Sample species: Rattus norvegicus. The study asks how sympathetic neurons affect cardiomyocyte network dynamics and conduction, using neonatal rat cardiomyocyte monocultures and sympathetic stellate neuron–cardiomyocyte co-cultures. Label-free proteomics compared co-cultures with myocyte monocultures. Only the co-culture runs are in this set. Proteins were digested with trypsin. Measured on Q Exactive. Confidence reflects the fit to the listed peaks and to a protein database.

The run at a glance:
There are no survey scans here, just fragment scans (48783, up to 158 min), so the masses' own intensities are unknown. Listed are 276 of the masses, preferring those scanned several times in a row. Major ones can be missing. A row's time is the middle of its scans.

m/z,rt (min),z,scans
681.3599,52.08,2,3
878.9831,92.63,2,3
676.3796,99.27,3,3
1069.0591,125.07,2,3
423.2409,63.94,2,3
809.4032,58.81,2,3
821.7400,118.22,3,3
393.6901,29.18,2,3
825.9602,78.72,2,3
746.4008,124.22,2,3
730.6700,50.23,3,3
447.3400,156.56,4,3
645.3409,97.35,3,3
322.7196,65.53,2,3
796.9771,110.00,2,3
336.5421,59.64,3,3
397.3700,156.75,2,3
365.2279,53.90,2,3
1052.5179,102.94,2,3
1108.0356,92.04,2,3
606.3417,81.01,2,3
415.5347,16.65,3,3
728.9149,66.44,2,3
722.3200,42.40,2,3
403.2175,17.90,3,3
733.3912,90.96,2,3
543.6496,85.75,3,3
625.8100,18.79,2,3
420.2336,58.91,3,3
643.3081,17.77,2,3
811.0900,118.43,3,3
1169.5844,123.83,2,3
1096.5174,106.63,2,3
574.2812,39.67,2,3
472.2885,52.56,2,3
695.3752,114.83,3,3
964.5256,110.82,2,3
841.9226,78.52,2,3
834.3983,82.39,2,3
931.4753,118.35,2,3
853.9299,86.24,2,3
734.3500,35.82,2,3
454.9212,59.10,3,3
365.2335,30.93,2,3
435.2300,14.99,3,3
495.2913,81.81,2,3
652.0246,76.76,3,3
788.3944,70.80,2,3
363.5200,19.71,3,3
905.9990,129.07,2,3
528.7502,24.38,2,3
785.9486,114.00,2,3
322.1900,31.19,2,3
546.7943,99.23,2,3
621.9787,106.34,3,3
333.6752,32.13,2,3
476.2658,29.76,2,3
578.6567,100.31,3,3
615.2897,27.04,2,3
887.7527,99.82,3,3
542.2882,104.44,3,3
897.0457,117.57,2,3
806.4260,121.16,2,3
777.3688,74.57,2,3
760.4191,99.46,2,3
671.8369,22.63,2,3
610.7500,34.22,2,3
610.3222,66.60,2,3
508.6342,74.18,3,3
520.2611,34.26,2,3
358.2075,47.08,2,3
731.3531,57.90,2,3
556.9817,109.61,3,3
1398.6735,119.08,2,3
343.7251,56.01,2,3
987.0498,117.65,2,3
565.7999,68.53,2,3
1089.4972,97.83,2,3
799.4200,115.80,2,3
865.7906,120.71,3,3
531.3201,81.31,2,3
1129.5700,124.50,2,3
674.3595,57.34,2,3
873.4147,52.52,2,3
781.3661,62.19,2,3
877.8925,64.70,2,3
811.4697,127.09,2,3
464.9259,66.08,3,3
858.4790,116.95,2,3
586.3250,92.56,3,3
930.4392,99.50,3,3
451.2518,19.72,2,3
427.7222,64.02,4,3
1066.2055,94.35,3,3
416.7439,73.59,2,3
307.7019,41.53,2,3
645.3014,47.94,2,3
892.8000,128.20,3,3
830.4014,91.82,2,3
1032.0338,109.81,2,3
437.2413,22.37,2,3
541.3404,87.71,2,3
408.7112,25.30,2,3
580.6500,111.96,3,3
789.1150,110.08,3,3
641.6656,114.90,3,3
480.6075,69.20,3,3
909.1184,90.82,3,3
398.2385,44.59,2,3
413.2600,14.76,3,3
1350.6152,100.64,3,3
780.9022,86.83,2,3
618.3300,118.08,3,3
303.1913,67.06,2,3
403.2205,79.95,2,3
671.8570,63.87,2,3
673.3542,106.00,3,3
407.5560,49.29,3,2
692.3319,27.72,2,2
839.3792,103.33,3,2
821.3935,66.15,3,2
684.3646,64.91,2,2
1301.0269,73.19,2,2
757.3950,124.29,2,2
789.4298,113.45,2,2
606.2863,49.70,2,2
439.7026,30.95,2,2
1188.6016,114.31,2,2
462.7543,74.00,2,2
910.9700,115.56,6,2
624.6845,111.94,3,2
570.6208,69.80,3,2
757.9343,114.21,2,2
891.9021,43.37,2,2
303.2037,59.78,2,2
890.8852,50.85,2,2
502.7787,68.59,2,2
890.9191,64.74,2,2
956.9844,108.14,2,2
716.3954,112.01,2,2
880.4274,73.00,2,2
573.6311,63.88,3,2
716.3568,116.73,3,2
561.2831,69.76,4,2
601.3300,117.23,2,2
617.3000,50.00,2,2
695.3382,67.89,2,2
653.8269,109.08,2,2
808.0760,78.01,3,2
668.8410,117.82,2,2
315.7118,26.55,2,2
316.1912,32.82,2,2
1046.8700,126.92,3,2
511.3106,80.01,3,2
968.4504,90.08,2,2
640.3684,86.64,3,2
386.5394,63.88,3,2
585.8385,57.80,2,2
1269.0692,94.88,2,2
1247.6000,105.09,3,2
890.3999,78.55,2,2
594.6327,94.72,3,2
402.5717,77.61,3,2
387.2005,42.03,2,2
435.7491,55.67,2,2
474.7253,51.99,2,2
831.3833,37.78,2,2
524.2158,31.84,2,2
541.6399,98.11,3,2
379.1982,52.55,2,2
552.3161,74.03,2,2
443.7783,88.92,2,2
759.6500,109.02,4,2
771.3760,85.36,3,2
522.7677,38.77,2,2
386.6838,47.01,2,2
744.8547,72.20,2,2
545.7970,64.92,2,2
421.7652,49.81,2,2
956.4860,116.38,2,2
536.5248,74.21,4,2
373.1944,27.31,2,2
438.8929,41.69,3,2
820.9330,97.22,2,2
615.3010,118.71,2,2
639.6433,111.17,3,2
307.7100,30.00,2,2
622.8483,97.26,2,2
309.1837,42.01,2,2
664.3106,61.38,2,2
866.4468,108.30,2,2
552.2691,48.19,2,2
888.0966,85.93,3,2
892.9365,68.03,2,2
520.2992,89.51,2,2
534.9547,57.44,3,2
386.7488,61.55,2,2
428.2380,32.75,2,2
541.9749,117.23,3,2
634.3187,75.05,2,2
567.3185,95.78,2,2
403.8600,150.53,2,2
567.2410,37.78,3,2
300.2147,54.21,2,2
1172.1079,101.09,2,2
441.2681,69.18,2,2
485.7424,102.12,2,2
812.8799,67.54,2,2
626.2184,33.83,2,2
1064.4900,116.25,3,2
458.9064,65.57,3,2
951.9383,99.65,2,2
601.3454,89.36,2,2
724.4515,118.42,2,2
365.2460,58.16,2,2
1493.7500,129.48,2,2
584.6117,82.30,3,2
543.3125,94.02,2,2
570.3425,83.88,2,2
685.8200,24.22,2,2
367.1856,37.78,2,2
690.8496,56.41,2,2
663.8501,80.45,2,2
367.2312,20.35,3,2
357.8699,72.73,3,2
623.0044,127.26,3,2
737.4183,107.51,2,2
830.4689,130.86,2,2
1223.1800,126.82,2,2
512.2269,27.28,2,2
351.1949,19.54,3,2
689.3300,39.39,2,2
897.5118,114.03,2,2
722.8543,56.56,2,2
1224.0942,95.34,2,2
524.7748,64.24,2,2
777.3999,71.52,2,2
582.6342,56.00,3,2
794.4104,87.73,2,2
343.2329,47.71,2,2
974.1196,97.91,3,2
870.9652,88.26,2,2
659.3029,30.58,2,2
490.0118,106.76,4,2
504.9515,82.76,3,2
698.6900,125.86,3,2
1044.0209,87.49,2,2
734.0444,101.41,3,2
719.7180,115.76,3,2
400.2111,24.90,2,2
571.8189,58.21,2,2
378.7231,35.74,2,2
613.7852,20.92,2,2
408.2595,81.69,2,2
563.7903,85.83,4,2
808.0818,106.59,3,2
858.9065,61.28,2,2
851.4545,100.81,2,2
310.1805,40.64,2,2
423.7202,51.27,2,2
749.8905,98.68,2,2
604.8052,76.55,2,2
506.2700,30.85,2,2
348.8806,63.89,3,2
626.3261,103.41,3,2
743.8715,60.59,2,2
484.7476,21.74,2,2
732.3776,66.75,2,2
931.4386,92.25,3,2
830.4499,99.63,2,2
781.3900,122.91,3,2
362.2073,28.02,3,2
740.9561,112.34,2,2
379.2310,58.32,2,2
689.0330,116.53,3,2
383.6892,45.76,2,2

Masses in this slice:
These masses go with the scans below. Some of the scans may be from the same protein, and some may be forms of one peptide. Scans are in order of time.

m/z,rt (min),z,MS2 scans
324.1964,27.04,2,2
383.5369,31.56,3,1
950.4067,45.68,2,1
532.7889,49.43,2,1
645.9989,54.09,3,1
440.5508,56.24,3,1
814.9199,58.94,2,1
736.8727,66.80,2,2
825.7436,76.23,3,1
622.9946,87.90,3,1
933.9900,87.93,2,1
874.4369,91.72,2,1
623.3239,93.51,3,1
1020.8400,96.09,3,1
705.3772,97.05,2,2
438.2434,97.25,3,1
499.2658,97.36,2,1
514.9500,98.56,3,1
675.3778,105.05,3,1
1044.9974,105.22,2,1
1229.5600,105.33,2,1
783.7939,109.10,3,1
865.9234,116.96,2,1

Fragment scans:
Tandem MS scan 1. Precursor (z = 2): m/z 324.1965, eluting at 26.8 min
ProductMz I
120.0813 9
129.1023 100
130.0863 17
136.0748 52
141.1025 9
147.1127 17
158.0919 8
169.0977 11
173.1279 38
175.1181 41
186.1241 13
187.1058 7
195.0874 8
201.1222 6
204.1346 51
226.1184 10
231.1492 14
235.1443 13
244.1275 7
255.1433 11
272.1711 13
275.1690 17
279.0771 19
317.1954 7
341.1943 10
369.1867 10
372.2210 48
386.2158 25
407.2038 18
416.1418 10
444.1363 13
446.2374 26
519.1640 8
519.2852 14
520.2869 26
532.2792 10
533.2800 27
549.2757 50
Marked peaks: no assignments
Peptide: no confident match

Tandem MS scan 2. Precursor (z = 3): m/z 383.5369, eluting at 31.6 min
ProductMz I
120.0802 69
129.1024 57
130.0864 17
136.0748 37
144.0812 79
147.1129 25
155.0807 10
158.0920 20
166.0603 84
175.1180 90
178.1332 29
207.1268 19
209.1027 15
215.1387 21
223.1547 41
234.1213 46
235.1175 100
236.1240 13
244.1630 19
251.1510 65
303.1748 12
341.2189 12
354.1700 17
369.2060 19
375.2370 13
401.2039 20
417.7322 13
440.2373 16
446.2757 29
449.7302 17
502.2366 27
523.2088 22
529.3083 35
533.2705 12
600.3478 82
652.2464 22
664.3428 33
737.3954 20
Marked peaks: y(1) +R = 175.1180, y(3) +SL = 375.2370, y(4) +A = 446.2757, y(6) +AM[Oxidation] = 664.3428, y(7)^2 +H = 401.2039, y(8)^2 +P = 449.7302, b(2) +LH = 251.1510, y(1)-NH3 = 158.0920, y(5)-CH4SO = 529.3083, y(6)-CH4SO = 600.3478, y(7)-CH4SO^2 = 369.2060, y(8)-CH4SO^2 = 417.7322, a(2) = 223.1547
Peptide: LHPHAM[Oxidation]ASLR (confidence 99%)
From: All-trans-retinol 13,14-reductase (Retsat, A0ABK0LTG2)

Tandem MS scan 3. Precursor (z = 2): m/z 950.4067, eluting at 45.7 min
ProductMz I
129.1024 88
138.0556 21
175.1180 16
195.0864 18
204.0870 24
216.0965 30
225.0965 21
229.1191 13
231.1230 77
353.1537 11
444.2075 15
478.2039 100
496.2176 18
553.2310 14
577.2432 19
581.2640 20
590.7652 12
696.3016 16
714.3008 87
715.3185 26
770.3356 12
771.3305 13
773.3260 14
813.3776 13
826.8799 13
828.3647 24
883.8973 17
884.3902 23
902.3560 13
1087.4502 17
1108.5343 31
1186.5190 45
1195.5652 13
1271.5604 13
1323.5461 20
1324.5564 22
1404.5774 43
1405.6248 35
Marked peaks: y(6) = 577.2432, y(7) +H = 714.3008, y(8) +V = 813.3776, y(14) = 1404.5774, y(15)^2 +H = 771.3305, b(4) = 496.2176, b(5) +G = 553.2310, b(7) +GY = 773.3260, b(8) +E = 902.3560, b(10) +NA = 1087.4502, b(11) +V = 1186.5190, b(12) +H = 1323.5461, b(17)^2 = 883.8973, y(7)-H2O = 696.3016, y(16)-NH3^2 = 826.8799, y(17)-NH3^2 = 884.3902, b(4)-H2O = 478.2039, internal-HG = 195.0864, internal-SGA = 216.0965, internal-HS = 225.0965, internal-LD = 229.1191, internal-HSGA = 353.1537, b(12)+i = 1324.5564
Peptide: DDKHGGYENAVHSGALDD (confidence 99%)
From: T-complex protein 1 subunit alpha (Tcp1, P28480)

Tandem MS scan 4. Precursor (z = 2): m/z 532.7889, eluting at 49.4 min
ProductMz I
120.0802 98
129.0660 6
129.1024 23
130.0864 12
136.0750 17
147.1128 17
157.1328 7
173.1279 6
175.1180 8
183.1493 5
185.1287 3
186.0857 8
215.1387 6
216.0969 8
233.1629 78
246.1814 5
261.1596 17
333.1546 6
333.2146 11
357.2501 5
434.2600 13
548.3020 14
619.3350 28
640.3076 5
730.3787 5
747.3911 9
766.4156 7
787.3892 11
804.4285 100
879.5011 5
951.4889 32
Marked peaks: y(1) +K = 147.1128, y(2) +V = 246.1814, y(3) +S = 333.2146, y(4) +T = 434.2600, y(5) +N = 548.3020, y(6) +A = 619.3350, y(7) +Q = 747.3911, y(8) +G = 804.4285, y(9) +F = 951.4889, b(2) +IF = 261.1596, y(1)-H2O = 129.1024, y(1)-NH3 = 130.0864, y(7)-NH3 = 730.3787, y(8)-NH3 = 787.3892, a(2) = 233.1629, internal-GQ = 186.0857, internal-NT = 216.0969, internal-FGQ = 333.1546, immonium F = 120.0802
Peptide: IFGQANTSVK (confidence 99%)
From: Long-chain-fatty-acid--CoA ligase 1 (Acsl1, P18163)

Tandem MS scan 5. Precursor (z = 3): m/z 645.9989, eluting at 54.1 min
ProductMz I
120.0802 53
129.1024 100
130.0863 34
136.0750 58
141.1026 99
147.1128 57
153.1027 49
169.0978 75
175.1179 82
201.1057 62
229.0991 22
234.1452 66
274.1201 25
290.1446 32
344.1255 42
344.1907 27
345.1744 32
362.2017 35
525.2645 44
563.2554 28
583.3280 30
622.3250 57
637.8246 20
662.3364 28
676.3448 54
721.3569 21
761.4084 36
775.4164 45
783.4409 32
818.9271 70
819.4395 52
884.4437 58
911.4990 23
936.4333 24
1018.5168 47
Marked peaks: y(1) +K = 147.1128, y(2) +S = 234.1452, y(3) +Q = 362.2017, y(4) +Y = 525.2645, y(5) +H = 662.3364, y(6) +L = 775.4164, y(13)^2 = 761.4084, y(14)^2 +D = 818.9271, y(15)^2 +M = 884.4437, b(2) +AP = 169.0978, b(12)^2 = 637.8246, y(1)-H2O = 129.1024, y(1)-NH3 = 130.0863, y(3)-H2O = 344.1907, y(3)-NH3 = 345.1744, a(2) = 141.1026, internal-PM-CO = 201.1057, internal-PM = 229.0991, internal-PMD = 344.1255, immonium Y = 136.0750
Peptide: APMDSHGLRPVLHYQSK (confidence 99%)
From: Integrin subunit alpha 5 (Itga5, A0A8I6A7G7)

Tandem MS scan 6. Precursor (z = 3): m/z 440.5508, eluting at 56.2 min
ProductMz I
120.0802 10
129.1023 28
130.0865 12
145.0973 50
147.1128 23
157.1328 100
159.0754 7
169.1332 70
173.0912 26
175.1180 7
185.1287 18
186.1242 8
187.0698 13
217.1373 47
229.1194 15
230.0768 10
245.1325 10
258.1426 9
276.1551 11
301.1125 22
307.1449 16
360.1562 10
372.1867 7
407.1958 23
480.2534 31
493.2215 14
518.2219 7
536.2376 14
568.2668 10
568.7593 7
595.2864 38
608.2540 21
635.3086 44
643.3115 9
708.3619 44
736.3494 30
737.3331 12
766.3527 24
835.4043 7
Marked peaks: y(1) +K = 147.1128, y(2) +C[Carbamidomethyl] = 307.1449, y(3) +W = 493.2215, y(4) +D = 608.2540, y(5) +K = 736.3494, y(6) +V = 835.4043, y(9)^2 +ADN = 568.2668, b(2) +AI = 185.1287, y(1)-H2O = 129.1023, y(1)-NH3 = 130.0865, y(5)-NH3^2 = 360.1562, a(2) = 157.1328, internal-ADN = 301.1125
Peptide: AIADNVKDWC[Carbamidomethyl]K (confidence 99%)
From: Triosephosphate isomerase (Tpi1, P48500)
Another precursor seems to contribute: LMVEMEK (2+, m/z 440.22): b(2) = 245.1325, y(2) = 276.1551, y(3) = 407.1958, y(4) = 536.2376, y(5) = 635.3086, y(6) = 766.3527

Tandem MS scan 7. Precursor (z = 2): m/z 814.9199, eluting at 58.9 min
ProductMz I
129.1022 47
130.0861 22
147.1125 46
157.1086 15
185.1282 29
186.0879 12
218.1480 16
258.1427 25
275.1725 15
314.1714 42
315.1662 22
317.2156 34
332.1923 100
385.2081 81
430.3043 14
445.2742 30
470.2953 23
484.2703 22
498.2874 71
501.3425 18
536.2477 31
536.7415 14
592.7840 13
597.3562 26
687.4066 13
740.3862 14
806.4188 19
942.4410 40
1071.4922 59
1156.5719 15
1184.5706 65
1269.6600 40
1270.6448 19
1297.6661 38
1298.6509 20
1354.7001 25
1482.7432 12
Marked peaks: y(1) +K = 147.1125, y(2) +Q = 275.1725, y(3) +G = 332.1923, y(4) +I = 445.2742, y(6) +EL = 687.4066, b(6) = 740.3862, b(8) +SD = 942.4410, b(9) +E = 1071.4922, b(9)^2 = 536.2477, b(10) +L = 1184.5706, b(10)^2 = 592.7840, b(11) +I = 1297.6661, b(12) +G = 1354.7001, b(13) +Q = 1482.7432, y(1)-H2O = 129.1022, y(1)-NH3 = 130.0861, y(2)-NH3 = 258.1427, y(3)-NH3 = 315.1662, a(10) = 1156.5719, a(11) = 1269.6600, precursor-NH3^2 = 806.4188, internal-GQ = 186.0879
Peptide: RHIFGESDELIGQK (confidence 99%)
From: Triosephosphate isomerase (Tpi1, P48500)

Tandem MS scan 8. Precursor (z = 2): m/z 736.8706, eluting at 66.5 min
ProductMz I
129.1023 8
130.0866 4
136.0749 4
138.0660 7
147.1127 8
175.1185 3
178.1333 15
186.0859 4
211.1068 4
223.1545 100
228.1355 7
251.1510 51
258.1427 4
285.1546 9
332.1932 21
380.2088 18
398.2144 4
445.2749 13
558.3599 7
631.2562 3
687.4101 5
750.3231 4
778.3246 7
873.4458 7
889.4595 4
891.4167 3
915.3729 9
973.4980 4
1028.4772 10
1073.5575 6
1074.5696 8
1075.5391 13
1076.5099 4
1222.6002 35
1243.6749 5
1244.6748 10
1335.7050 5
Relative to scan 7, this peptide measures about 156.10 Da lighter. Recurring here: that scan's y(1), y(3), y(4) and y(6). Shifted by that mass: that scan's b(9) to 915.3729 (b(8) here), b(10) to 1028.4772 (b(9) here).
Marked peaks: y(1) +K = 147.1127, y(3) +GQ = 332.1932, y(4) +I = 445.2749, y(5) +L = 558.3599, y(6) +E = 687.4101, y(8) +SD = 889.4595, y(10) +GE = 1075.5391, y(11) +F = 1222.6002, y(12) +I = 1335.7050, b(2) +HI = 251.1510, b(3) +F = 398.2144, b(8) = 915.3729, b(9) +L = 1028.4772, y(1)-H2O = 129.1023, y(1)-NH3 = 130.0866, y(2)-NH3 = 258.1427, b(3)-H2O = 380.2088, a(2) = 223.1545, internal-GQ = 186.0859
Peptide: HIFGESDELIGQK (confidence 99%)
From: Triosephosphate isomerase (Tpi1, P48500)

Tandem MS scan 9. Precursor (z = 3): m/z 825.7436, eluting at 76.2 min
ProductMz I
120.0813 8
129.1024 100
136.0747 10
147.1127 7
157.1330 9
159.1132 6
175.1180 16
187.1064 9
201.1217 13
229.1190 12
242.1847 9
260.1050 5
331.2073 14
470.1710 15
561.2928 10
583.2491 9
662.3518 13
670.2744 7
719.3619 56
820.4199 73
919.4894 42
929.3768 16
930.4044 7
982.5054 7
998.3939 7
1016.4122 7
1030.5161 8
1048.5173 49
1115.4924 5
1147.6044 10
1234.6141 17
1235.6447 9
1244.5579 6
Marked peaks: y(1) +R = 175.1180, y(3) +GV = 331.2073, y(5) +TE = 561.2928, y(6) +T = 662.3518, y(7) +G = 719.3619, y(8) +T = 820.4199, y(9) +V = 919.4894, y(10) +E = 1048.5173, y(11) +V = 1147.6044, y(12) +S = 1234.6141, b(9) = 982.5054, y(10)-H2O = 1030.5161, a(2) = 157.1330, internal-SV-CO = 159.1132, internal-SV = 187.1064, internal-LS = 201.1217, internal-DL = 229.1190, internal-LK = 242.1847, internal-MQ = 260.1050, internal-PPC[Carbamidomethyl]D = 470.1710, internal-PPC[Carbamidomethyl]DL = 583.2491
Peptide: ALKPPC[Carbamidomethyl]DLSMQSVEVTGTTEGVR (confidence 99%)
From: Long-chain-fatty-acid--CoA ligase 1 (Acsl1, P18163)

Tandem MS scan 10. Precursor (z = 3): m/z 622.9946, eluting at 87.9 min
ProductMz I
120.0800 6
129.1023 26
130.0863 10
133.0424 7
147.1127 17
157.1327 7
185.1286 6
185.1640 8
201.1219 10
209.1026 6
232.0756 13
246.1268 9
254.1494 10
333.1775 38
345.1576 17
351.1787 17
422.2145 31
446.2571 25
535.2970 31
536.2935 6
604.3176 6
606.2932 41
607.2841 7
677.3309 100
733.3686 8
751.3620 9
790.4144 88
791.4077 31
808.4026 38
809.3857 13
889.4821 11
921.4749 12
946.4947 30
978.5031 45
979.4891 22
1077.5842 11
Marked peaks: y(1) +K = 147.1127, y(3) +GE = 333.1775, y(4) +I = 446.2571, y(5) +C[Carbamidomethyl] = 606.2932, y(6) +A = 677.3309, y(7) +I = 790.4144, y(8) +V = 889.4821, y(9) +G = 946.4947, b(3) +VNH = 351.1787, b(4) +A = 422.2145, b(5) +L = 535.2970, b(8) +SEG = 808.4026, b(9) +L = 921.4749, b(10) +G = 978.5031, y(1)-H2O = 129.1023, y(1)-NH3 = 130.0863, b(6)-H2O = 604.3176, b(7)-H2O = 733.3686, internal-AL-CO = 157.1327, internal-AL = 185.1286, internal-LS = 201.1219, internal-HA = 209.1026, internal-AC[Carbamidomethyl] = 232.0756, internal-IAC[Carbamidomethyl] = 345.1576, immonium C(cam) = 133.0424
Peptide: VNHALSEGLGVIAC[Carbamidomethyl]IGEK (confidence 99%)
From: Triosephosphate isomerase (Tpi1, P48500)

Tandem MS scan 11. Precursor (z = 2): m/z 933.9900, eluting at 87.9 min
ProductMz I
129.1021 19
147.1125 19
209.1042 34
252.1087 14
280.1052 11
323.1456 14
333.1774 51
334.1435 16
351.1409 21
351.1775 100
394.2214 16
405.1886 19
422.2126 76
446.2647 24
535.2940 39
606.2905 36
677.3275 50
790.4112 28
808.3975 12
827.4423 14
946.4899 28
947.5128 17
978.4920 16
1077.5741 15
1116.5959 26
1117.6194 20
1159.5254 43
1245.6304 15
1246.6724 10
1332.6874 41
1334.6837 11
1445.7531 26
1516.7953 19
The same neutral mass as scan 10, at another charge and at about the same time. Recurring here: scan 10's b(10), y(1), y(3), y(4), y(5), y(6), y(7) and y(9).
Marked peaks: y(1) +K = 147.1125, y(3) +GE = 333.1774, y(4) +I = 446.2647, y(5) +C[Carbamidomethyl] = 606.2905, y(6) +A = 677.3275, y(7) +I = 790.4112, y(9) +GV = 946.4899, y(11) +GL = 1116.5959, y(12) +E = 1245.6304, y(13) +S = 1332.6874, y(14) +L = 1445.7531, y(15) +A = 1516.7953, y(16)^2 +H = 827.4423, b(3) +VNH = 351.1775, b(4) +A = 422.2126, b(5) +L = 535.2940, b(8) +SEG = 808.3975, b(10) +LG = 978.4920, b(11) +V = 1077.5741, y(1)-H2O = 129.1021, b(4)-NH3 = 405.1886, a(4) = 394.2214, internal-HA = 209.1042, internal-NH = 252.1087, internal-NHA = 323.1456
Peptide: VNHALSEGLGVIAC[Carbamidomethyl]IGEK (confidence 99%)
From: Triosephosphate isomerase (Tpi1, P48500)

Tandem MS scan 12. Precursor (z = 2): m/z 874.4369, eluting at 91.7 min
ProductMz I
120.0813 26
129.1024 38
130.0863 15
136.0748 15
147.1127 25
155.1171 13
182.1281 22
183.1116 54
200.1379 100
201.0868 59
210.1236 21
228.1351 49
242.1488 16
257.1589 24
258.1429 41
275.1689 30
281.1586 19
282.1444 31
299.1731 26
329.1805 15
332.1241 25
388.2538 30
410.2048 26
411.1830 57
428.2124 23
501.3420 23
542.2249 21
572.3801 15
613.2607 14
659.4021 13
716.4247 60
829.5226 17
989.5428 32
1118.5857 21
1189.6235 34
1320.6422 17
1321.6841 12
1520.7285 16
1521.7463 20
Marked peaks: y(1) +K = 147.1127, y(2) +Q = 275.1689, y(3) +I = 388.2538, y(4) +L = 501.3420, y(5) +A = 572.3801, y(6) +S = 659.4021, y(7) +G = 716.4247, y(8) +I = 829.5226, y(9) +C[Carbamidomethyl] = 989.5428, y(10) +E = 1118.5857, y(11) +A = 1189.6235, y(12) +M = 1320.6422, y(14) +AE = 1520.7285, b(2) +QV = 228.1351, b(3) +A = 299.1731, b(4) +E = 428.2124, y(1)-H2O = 129.1024, y(1)-NH3 = 130.0863, y(2)-H2O = 257.1589, y(2)-NH3 = 258.1429, b(2)-H2O = 210.1236, b(3)-H2O = 281.1586, b(3)-NH3 = 282.1444, b(4)-H2O = 410.2048, b(4)-NH3 = 411.1830, b(5)-NH3 = 542.2249, b(6)-NH3 = 613.2607, a(2) = 200.1379, internal-AE = 201.0868, internal-IQ = 242.1488, internal-IGSA = 329.1805, internal-AEM = 332.1241
Peptide: QVAEMAEC[Carbamidomethyl]IGSALIQK (confidence 99%)
From: Long-chain-fatty-acid--CoA ligase 1 (Acsl1, P18163)

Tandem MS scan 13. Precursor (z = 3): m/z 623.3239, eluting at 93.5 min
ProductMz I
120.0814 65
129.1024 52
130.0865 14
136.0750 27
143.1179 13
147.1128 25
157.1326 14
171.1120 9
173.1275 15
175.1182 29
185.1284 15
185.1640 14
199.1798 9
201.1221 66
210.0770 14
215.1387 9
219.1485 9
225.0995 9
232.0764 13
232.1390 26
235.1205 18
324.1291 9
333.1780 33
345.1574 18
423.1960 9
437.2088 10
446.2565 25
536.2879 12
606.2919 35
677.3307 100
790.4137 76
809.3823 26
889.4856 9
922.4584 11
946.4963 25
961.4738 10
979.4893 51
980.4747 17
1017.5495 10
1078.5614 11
Against scan 11, this peptide measures about 0.98 Da heavier. Recurring here: that scan's y(1), y(3), y(4), y(5), y(6), y(7) and y(9). Moved by the same mass: that scan's b(4) to 423.1960, b(5) to 536.2879, b(8) to 809.3823, b(10) to 979.4893, b(11) to 1078.5614.
Marked peaks: y(1) +K = 147.1128, y(3) +GE = 333.1780, y(4) +I = 446.2565, y(5) +C[Carbamidomethyl] = 606.2919, y(6) +A = 677.3307, y(7) +I = 790.4137, y(8) +V = 889.4856, y(9) +G = 946.4963, b(4) = 423.1960, b(5) +L = 536.2879, b(8) +SEG = 809.3823, b(9) +L = 922.4584, b(10) +G = 979.4893, b(11) +V = 1078.5614, y(1)-H2O = 129.1024, y(1)-NH3 = 130.0865, b(10)-H2O = 961.4738, internal-GL-CO = 143.1179, internal-AL-CO = 157.1326, internal-GL = 171.1120, internal-LS-CO = 173.1275, internal-AL = 185.1284, internal-LS = 201.1221, internal-AC[Carbamidomethyl] = 232.0764, internal-N[Deamidated]HA = 324.1291, internal-IAC[Carbamidomethyl] = 345.1574
Peptide: VN[Deamidated]HALSEGLGVIAC[Carbamidomethyl]IGEK (confidence 95%)
From: Triosephosphate isomerase (Tpi1, P48500)

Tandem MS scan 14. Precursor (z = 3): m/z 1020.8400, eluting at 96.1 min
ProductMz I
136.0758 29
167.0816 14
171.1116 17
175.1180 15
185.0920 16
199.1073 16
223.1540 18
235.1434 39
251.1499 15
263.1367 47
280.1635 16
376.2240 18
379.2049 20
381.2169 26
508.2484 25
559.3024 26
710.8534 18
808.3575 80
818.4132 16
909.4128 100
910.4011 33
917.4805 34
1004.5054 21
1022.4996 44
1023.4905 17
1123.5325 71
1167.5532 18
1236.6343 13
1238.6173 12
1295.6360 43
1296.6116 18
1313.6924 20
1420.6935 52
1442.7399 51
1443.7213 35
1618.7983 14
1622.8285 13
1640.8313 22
Marked peaks: y(1) +R = 175.1180, y(3) +FG = 379.2049, y(4) +E = 508.2484, y(7) +GQD = 808.3575, y(8) +T = 909.4128, y(9) +L = 1022.4996, y(10) +T = 1123.5325, y(11) +L = 1236.6343, y(13) +PS = 1420.6935, y(13)^2 = 710.8534, y(15) +PT = 1618.7983, b(2) +VY = 263.1367, b(3) +I = 376.2240, b(7) = 917.4805, b(11) = 1313.6924, b(12) +E = 1442.7399, b(14) +PT = 1640.8313, b(26)^2 = 1443.7213, b(14)-H2O = 1622.8285, a(2) = 235.1434, internal-PS-H2O = 167.0816, internal-GI = 171.1116, internal-PS = 185.0920, internal-PT = 199.1073, immonium Y = 136.0758
Peptide: VYIYLQHPEGIEPTPSLTLTGQDEFGR (confidence 90%)
From: Integrin subunit alpha 5 (Itga5, A0A8I6A7G7)

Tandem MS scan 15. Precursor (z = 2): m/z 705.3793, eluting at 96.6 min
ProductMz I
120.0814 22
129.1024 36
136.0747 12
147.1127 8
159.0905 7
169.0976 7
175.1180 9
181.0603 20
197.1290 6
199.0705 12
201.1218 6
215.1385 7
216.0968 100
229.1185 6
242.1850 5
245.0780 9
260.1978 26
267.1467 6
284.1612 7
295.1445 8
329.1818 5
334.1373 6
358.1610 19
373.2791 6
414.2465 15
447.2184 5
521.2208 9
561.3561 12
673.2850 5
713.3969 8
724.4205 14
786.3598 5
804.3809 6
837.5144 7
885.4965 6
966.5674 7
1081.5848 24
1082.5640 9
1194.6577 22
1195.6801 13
Marked peaks: y(2) +KI = 260.1978, y(3) +I = 373.2791, y(5) +ST = 561.3561, y(6) +Y = 724.4205, y(7) +L = 837.5144, y(8) +E = 966.5674, y(9) +D = 1081.5848, y(10) +I = 1194.6577, b(2) +SQ = 216.0968, b(3) +I = 329.1818, y(2)-H2O = 242.1850, b(2)-NH3 = 199.0705, internal-TI-H2O = 197.1290, internal-ID-CO = 201.1218, internal-TI = 215.1385, internal-ID = 229.1185, internal-DE = 245.0780, internal-IDE = 358.1610, internal-DELY = 521.2208, immonium Y = 136.0747
Peptide: SQIDELYSTIKI (confidence 99%)
From: Long-chain-fatty-acid--CoA ligase 1 (Acsl1, P18163)

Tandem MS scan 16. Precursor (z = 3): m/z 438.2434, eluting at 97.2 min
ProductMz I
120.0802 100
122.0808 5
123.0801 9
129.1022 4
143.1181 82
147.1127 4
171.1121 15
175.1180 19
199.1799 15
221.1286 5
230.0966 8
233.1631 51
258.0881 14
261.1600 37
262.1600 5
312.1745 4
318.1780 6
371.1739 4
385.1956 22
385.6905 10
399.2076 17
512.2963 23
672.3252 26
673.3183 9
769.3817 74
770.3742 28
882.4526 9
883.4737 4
Marked peaks: y(1) +R = 175.1180, y(2) +H = 312.1745, y(3) +S = 399.2076, y(4) +L = 512.2963, y(5) +C[Carbamidomethyl] = 672.3252, y(6) +P = 769.3817, y(6)^2 = 385.1956, y(7) +L = 882.4526, b(2) +GL = 171.1121, b(3) +F = 318.1780, a(2) = 143.1181, internal-PC[Carbamidomethyl]-CO = 230.0966, internal-LF-CO = 233.1631, internal-PC[Carbamidomethyl] = 258.0881, internal-LF = 261.1600, internal-LPC[Carbamidomethyl] = 371.1739, immonium F = 120.0802
Peptide: GLFLLPC[Carbamidomethyl]LSHR (confidence 99%)
From: Metalloreductase STEAP3 (Steap3, Q5RKL5)

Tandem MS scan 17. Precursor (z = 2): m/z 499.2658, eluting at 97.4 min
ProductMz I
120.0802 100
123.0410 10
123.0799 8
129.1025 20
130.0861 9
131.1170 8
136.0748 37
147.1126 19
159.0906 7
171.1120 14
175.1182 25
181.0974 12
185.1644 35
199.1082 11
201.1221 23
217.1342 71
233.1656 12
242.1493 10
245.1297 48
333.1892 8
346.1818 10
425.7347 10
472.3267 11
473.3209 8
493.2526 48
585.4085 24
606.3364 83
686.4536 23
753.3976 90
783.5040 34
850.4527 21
Marked peaks: y(1) +R = 175.1182, y(3) +NG = 346.1818, y(4) +F = 493.2526, y(5) +L = 606.3364, y(6) +F = 753.3976, y(7) +P = 850.4527, y(7)^2 = 425.7347, b(2) +FP = 245.1297, a(2) = 217.1342, immonium F = 120.0802
Peptide: FPFLFNGR (confidence 99%)
From: 72 kDa type IV collagenase (Mmp2, P33436)
Another precursor seems to contribute: VIPTLALLR (2+, m/z 498.33): y(4) = 472.3267, y(5) = 585.4085, y(6) = 686.4536, y(7) = 783.5040

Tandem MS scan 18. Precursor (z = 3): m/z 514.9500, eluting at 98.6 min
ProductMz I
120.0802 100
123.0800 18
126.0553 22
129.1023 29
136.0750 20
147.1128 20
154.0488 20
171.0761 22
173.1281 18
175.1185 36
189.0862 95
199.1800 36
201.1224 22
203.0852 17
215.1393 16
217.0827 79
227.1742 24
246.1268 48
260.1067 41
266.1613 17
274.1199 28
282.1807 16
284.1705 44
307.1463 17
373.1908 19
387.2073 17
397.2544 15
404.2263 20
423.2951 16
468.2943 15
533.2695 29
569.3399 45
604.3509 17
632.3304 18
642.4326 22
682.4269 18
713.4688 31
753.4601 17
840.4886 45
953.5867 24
Marked peaks: y(1) +K = 147.1128, y(2) +H = 284.1705, y(3) +L = 397.2544, y(4) +A = 468.2943, y(5) +T = 569.3399, y(6) +L = 682.4269, y(7) +A = 753.4601, y(8) +S = 840.4886, y(9) +L = 953.5867, b(2) +SE = 217.0827, y(1)-H2O = 129.1023, y(2)-H2O = 266.1613, a(2) = 189.0862, internal-VC[Carbamidomethyl]L = 373.1908, internal-C[Carbamidomethyl]LL = 387.2073
Peptide: SEVC[Carbamidomethyl]LLSALTALHK selected as M+1 (confidence 99%)
From: HEAT repeat-containing protein 1 (Heatr1, M0R3U0)

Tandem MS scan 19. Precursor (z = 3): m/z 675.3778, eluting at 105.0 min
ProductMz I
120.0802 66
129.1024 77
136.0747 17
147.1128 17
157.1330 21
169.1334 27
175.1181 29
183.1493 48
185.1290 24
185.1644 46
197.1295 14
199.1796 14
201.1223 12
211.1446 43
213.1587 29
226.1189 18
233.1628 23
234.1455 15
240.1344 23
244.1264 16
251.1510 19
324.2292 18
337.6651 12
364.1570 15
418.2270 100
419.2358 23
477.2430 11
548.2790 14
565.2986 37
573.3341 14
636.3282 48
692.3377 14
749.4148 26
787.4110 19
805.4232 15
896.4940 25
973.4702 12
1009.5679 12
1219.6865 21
Marked peaks: y(1) +K = 147.1128, y(2) +S = 234.1455, y(4) +PS = 418.2270, y(5) +F = 565.2986, y(6) +A = 636.3282, y(7) +I = 749.4148, y(8) +F = 896.4940, y(9) +L = 1009.5679, y(11) +PL = 1219.6865, b(6) = 692.3377, b(7) +I = 805.4232, y(1)-H2O = 129.1024, y(5)-NH3 = 548.2790, b(2)-H2O = 240.1344, b(6)-H2O^2 = 337.6651, b(7)-H2O = 787.4110, internal-IA-CO = 157.1330, internal-IP-CO = 183.1493, internal-IA = 185.1290, internal-IP = 211.1446, internal-HI = 251.1510, internal-IPL = 324.2292, internal-PEHI = 477.2430, immonium F = 120.0802
Peptide: EKAPEHIPLLFIAFPSSK (confidence 99%)
From: All-trans-retinol 13,14-reductase (Retsat, A0ABK0LTG2)

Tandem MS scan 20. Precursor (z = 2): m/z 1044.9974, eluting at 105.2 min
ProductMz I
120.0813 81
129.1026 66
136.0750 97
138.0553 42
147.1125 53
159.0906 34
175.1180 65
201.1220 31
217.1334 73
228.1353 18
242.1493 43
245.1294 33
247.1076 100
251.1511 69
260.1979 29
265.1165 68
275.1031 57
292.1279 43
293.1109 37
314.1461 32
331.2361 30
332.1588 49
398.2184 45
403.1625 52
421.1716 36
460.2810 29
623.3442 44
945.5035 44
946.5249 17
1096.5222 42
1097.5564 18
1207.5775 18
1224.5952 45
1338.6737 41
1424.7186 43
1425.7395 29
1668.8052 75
Marked peaks: y(1) +K = 147.1125, y(2) +L = 260.1979, y(3) +A = 331.2361, y(4) +E = 460.2810, y(5) +Y = 623.3442, y(9) = 1096.5222, y(10) +Q = 1224.5952, y(12) +SL = 1424.7186, y(14) +PF = 1668.8052, b(2) +EY = 293.1109, b(3) +Q = 421.1716, y(1)-H2O = 129.1026, y(10)-NH3 = 1207.5775, b(2)-H2O = 275.1031, b(3)-H2O = 403.1625, a(2) = 265.1165, internal-SL = 201.1220, internal-PF-CO = 217.1334, internal-LQ = 242.1493, internal-PF = 245.1294, internal-YQ = 292.1279, internal-PFS = 332.1588, immonium F = 120.0813, immonium Y = 136.0750
Peptide: EYQPFSLQC[Carbamidomethyl]EALYEALK (confidence 99%)
From: Integrin subunit alpha 5 (Itga5, A0A8I6A7G7)

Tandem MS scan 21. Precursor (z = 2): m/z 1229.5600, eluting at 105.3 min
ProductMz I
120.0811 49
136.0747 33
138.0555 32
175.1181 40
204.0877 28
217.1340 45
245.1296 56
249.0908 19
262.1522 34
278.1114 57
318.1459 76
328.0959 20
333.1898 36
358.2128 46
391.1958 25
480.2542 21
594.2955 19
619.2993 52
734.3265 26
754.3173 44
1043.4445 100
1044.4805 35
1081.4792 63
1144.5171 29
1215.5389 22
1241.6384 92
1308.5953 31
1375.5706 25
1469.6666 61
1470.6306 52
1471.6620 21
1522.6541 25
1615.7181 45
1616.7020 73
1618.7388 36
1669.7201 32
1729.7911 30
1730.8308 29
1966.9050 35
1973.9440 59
Marked peaks: y(1) +R = 175.1181, y(5) = 619.2993, y(6) +D = 734.3265, y(9) +PPD = 1043.4445, y(10) +T = 1144.5171, y(11) +A = 1215.5389, y(12) +C[Carbamidomethyl] = 1375.5706, y(13) +F = 1522.6541, y(14) +F = 1669.7201, y(17) +PSI = 1966.9050, b(2) +YN = 278.1114, b(3) +L = 391.1958, immonium F = 120.0811, immonium Y = 136.0747
Peptide: YNLTPSIFFC[Carbamidomethyl]ATPPDDGNLC[Carbamidomethyl]R (confidence 99%)
From: Sorbitol dehydrogenase (Sord, P27867)

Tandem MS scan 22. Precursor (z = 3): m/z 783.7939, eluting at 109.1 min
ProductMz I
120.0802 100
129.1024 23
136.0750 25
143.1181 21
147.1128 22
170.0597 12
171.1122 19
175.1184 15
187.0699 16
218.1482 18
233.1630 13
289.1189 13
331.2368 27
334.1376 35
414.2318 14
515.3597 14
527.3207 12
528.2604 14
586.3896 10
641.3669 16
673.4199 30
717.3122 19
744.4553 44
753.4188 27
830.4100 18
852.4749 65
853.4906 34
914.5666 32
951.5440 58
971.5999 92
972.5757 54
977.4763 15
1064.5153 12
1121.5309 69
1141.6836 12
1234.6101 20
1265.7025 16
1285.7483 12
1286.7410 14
Marked peaks: y(1) +K = 147.1128, y(2) +A = 218.1482, y(3) +L = 331.2368, y(5) +AI = 515.3597, y(6) +A = 586.3896, y(7) +S = 673.4199, y(8) +A = 744.4553, y(10) +GL = 914.5666, y(11) +G = 971.5999, y(13) +GI = 1141.6836, y(15) +GS = 1285.7483, b(7) = 753.4188, b(8) +V = 852.4749, b(9) +V = 951.5440, b(13) = 1265.7025, y(1)-H2O = 129.1024, internal-AV-CO = 143.1181, internal-AV = 171.1122, internal-DA = 187.0699, y(15)+i = 1286.7410
Peptide: VPEKLDAVVIGSGIGGLASAAILAK (confidence 99%)
From: All-trans-retinol 13,14-reductase (Retsat, A0ABK0LTG2)

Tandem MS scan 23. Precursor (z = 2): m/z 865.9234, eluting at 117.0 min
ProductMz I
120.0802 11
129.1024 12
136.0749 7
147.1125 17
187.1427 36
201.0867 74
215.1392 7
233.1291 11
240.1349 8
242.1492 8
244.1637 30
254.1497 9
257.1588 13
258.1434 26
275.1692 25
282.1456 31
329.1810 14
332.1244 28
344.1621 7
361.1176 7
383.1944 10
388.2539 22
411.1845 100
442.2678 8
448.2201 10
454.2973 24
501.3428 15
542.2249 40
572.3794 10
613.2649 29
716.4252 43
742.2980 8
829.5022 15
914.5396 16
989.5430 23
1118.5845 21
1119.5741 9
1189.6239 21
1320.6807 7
Against scan 12, the neutral mass is about 17.03 Da lighter. Shared peaks include that scan's y(2), y(3), y(4), y(5), y(7), y(9), y(10) and y(11). Shifted by that mass: that scan's b(3) to 282.1456, b(4) to 411.1845.
Marked peaks: y(1) +K = 147.1125, y(2) +Q = 275.1692, y(3) +I = 388.2539, y(4) +L = 501.3428, y(5) +A = 572.3794, y(7) +GS = 716.4252, y(8) +I = 829.5022, y(9) +C[Carbamidomethyl] = 989.5430, y(10) +E = 1118.5845, y(11) +A = 1189.6239, y(12) +M = 1320.6807, b(3) +[Gln->pyro-Glu]-QVA = 282.1456, b(4) +E = 411.1845, b(5) +M = 542.2249, b(6) +A = 613.2649, b(7) +E = 742.2980, y(1)-H2O = 129.1024, y(2)-H2O = 257.1588, y(2)-NH3 = 258.1434, a(3) = 254.1497, a(4) = 383.1944, internal-AE = 201.0867, internal-IQ = 242.1492, internal-IGSA = 329.1810, internal-AEM = 332.1244, internal-AEC[Carbamidomethyl] = 361.1176
Peptide: [Gln->pyro-Glu]-QVAEMAEC[Carbamidomethyl]IGSALIQK (confidence 99%)
From: Long-chain-fatty-acid--CoA ligase 1 (Acsl1, P18163)

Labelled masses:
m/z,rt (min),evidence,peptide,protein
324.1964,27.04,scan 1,unassigned,-
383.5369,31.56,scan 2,LHPHAM[Oxidation]ASLR,Retsat
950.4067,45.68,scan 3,DDKHGGYENAVHSGALDD,Tcp1
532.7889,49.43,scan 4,IFGQANTSVK,Acsl1
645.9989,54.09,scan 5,APMDSHGLRPVLHYQSK,Itga5
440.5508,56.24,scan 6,AIADNVKDWC[Carbamidomethyl]K,Tpi1
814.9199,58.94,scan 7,RHIFGESDELIGQK,Tpi1
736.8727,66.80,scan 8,HIFGESDELIGQK,Tpi1
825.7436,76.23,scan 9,ALKPPC[Carbamidomethyl]DLSMQSVEVTGTTEGVR,Acsl1
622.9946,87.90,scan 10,VNHALSEGLGVIAC[Carbamidomethyl]IGEK,Tpi1
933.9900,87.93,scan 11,VNHALSEGLGVIAC[Carbamidomethyl]IGEK,Tpi1
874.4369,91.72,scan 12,QVAEMAEC[Carbamidomethyl]IGSALIQK,Acsl1
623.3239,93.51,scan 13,VN[Deamidated]HALSEGLGVIAC[Carbamidomethyl]IGEK,Tpi1
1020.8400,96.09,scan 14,VYIYLQHPEGIEPTPSLTLTGQDEFGR,Itga5
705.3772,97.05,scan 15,SQIDELYSTIKI,Acsl1
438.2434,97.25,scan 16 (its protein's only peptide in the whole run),GLFLLPC[Carbamidomethyl]LSHR,Steap3 (rests on one peptide)
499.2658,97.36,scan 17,FPFLFNGR,Mmp2
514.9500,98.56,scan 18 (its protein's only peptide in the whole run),SEVC[Carbamidomethyl]LLSALTALHK selected as M+1,Heatr1 (rests on one peptide)
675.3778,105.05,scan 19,EKAPEHIPLLFIAFPSSK,Retsat
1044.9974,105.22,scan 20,EYQPFSLQC[Carbamidomethyl]EALYEALK,Itga5
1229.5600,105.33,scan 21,YNLTPSIFFC[Carbamidomethyl]ATPPDDGNLC[Carbamidomethyl]R,Sord
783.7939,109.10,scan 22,VPEKLDAVVIGSGIGGLASAAILAK,Retsat
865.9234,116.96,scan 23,[Gln->pyro-Glu]-QVAEMAEC[Carbamidomethyl]IGSALIQK,Acsl1

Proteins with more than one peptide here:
- Scans 2, 19 and 22: 3 peptides of All-trans-retinol 13,14-reductase (Retsat, A0ABK0LTG2). These scans cover residues 63-87, 428-445 and 543-552 of its 625 residues.
- Scans 4, 9, 12, 15 and 23: 4 peptides of Long-chain-fatty-acid--CoA ligase 1 (Acsl1, P18163). These scans cover residues 50-72, 126-141, 378-387 and 688-699 of its 699 residues.
- Scans 5, 14 and 20: 3 peptides of Integrin subunit alpha 5 (Itga5, A0A8I6A7G7). These scans cover residues 414-440, 665-681 and 998-1014 of its 1153 residues.
- Scans 6, 7, 8, 10, 11 and 13: 4 peptides of Triosephosphate isomerase (Tpi1, P48500). These scans cover residues 100-131 and 150-160 of its 249 residues.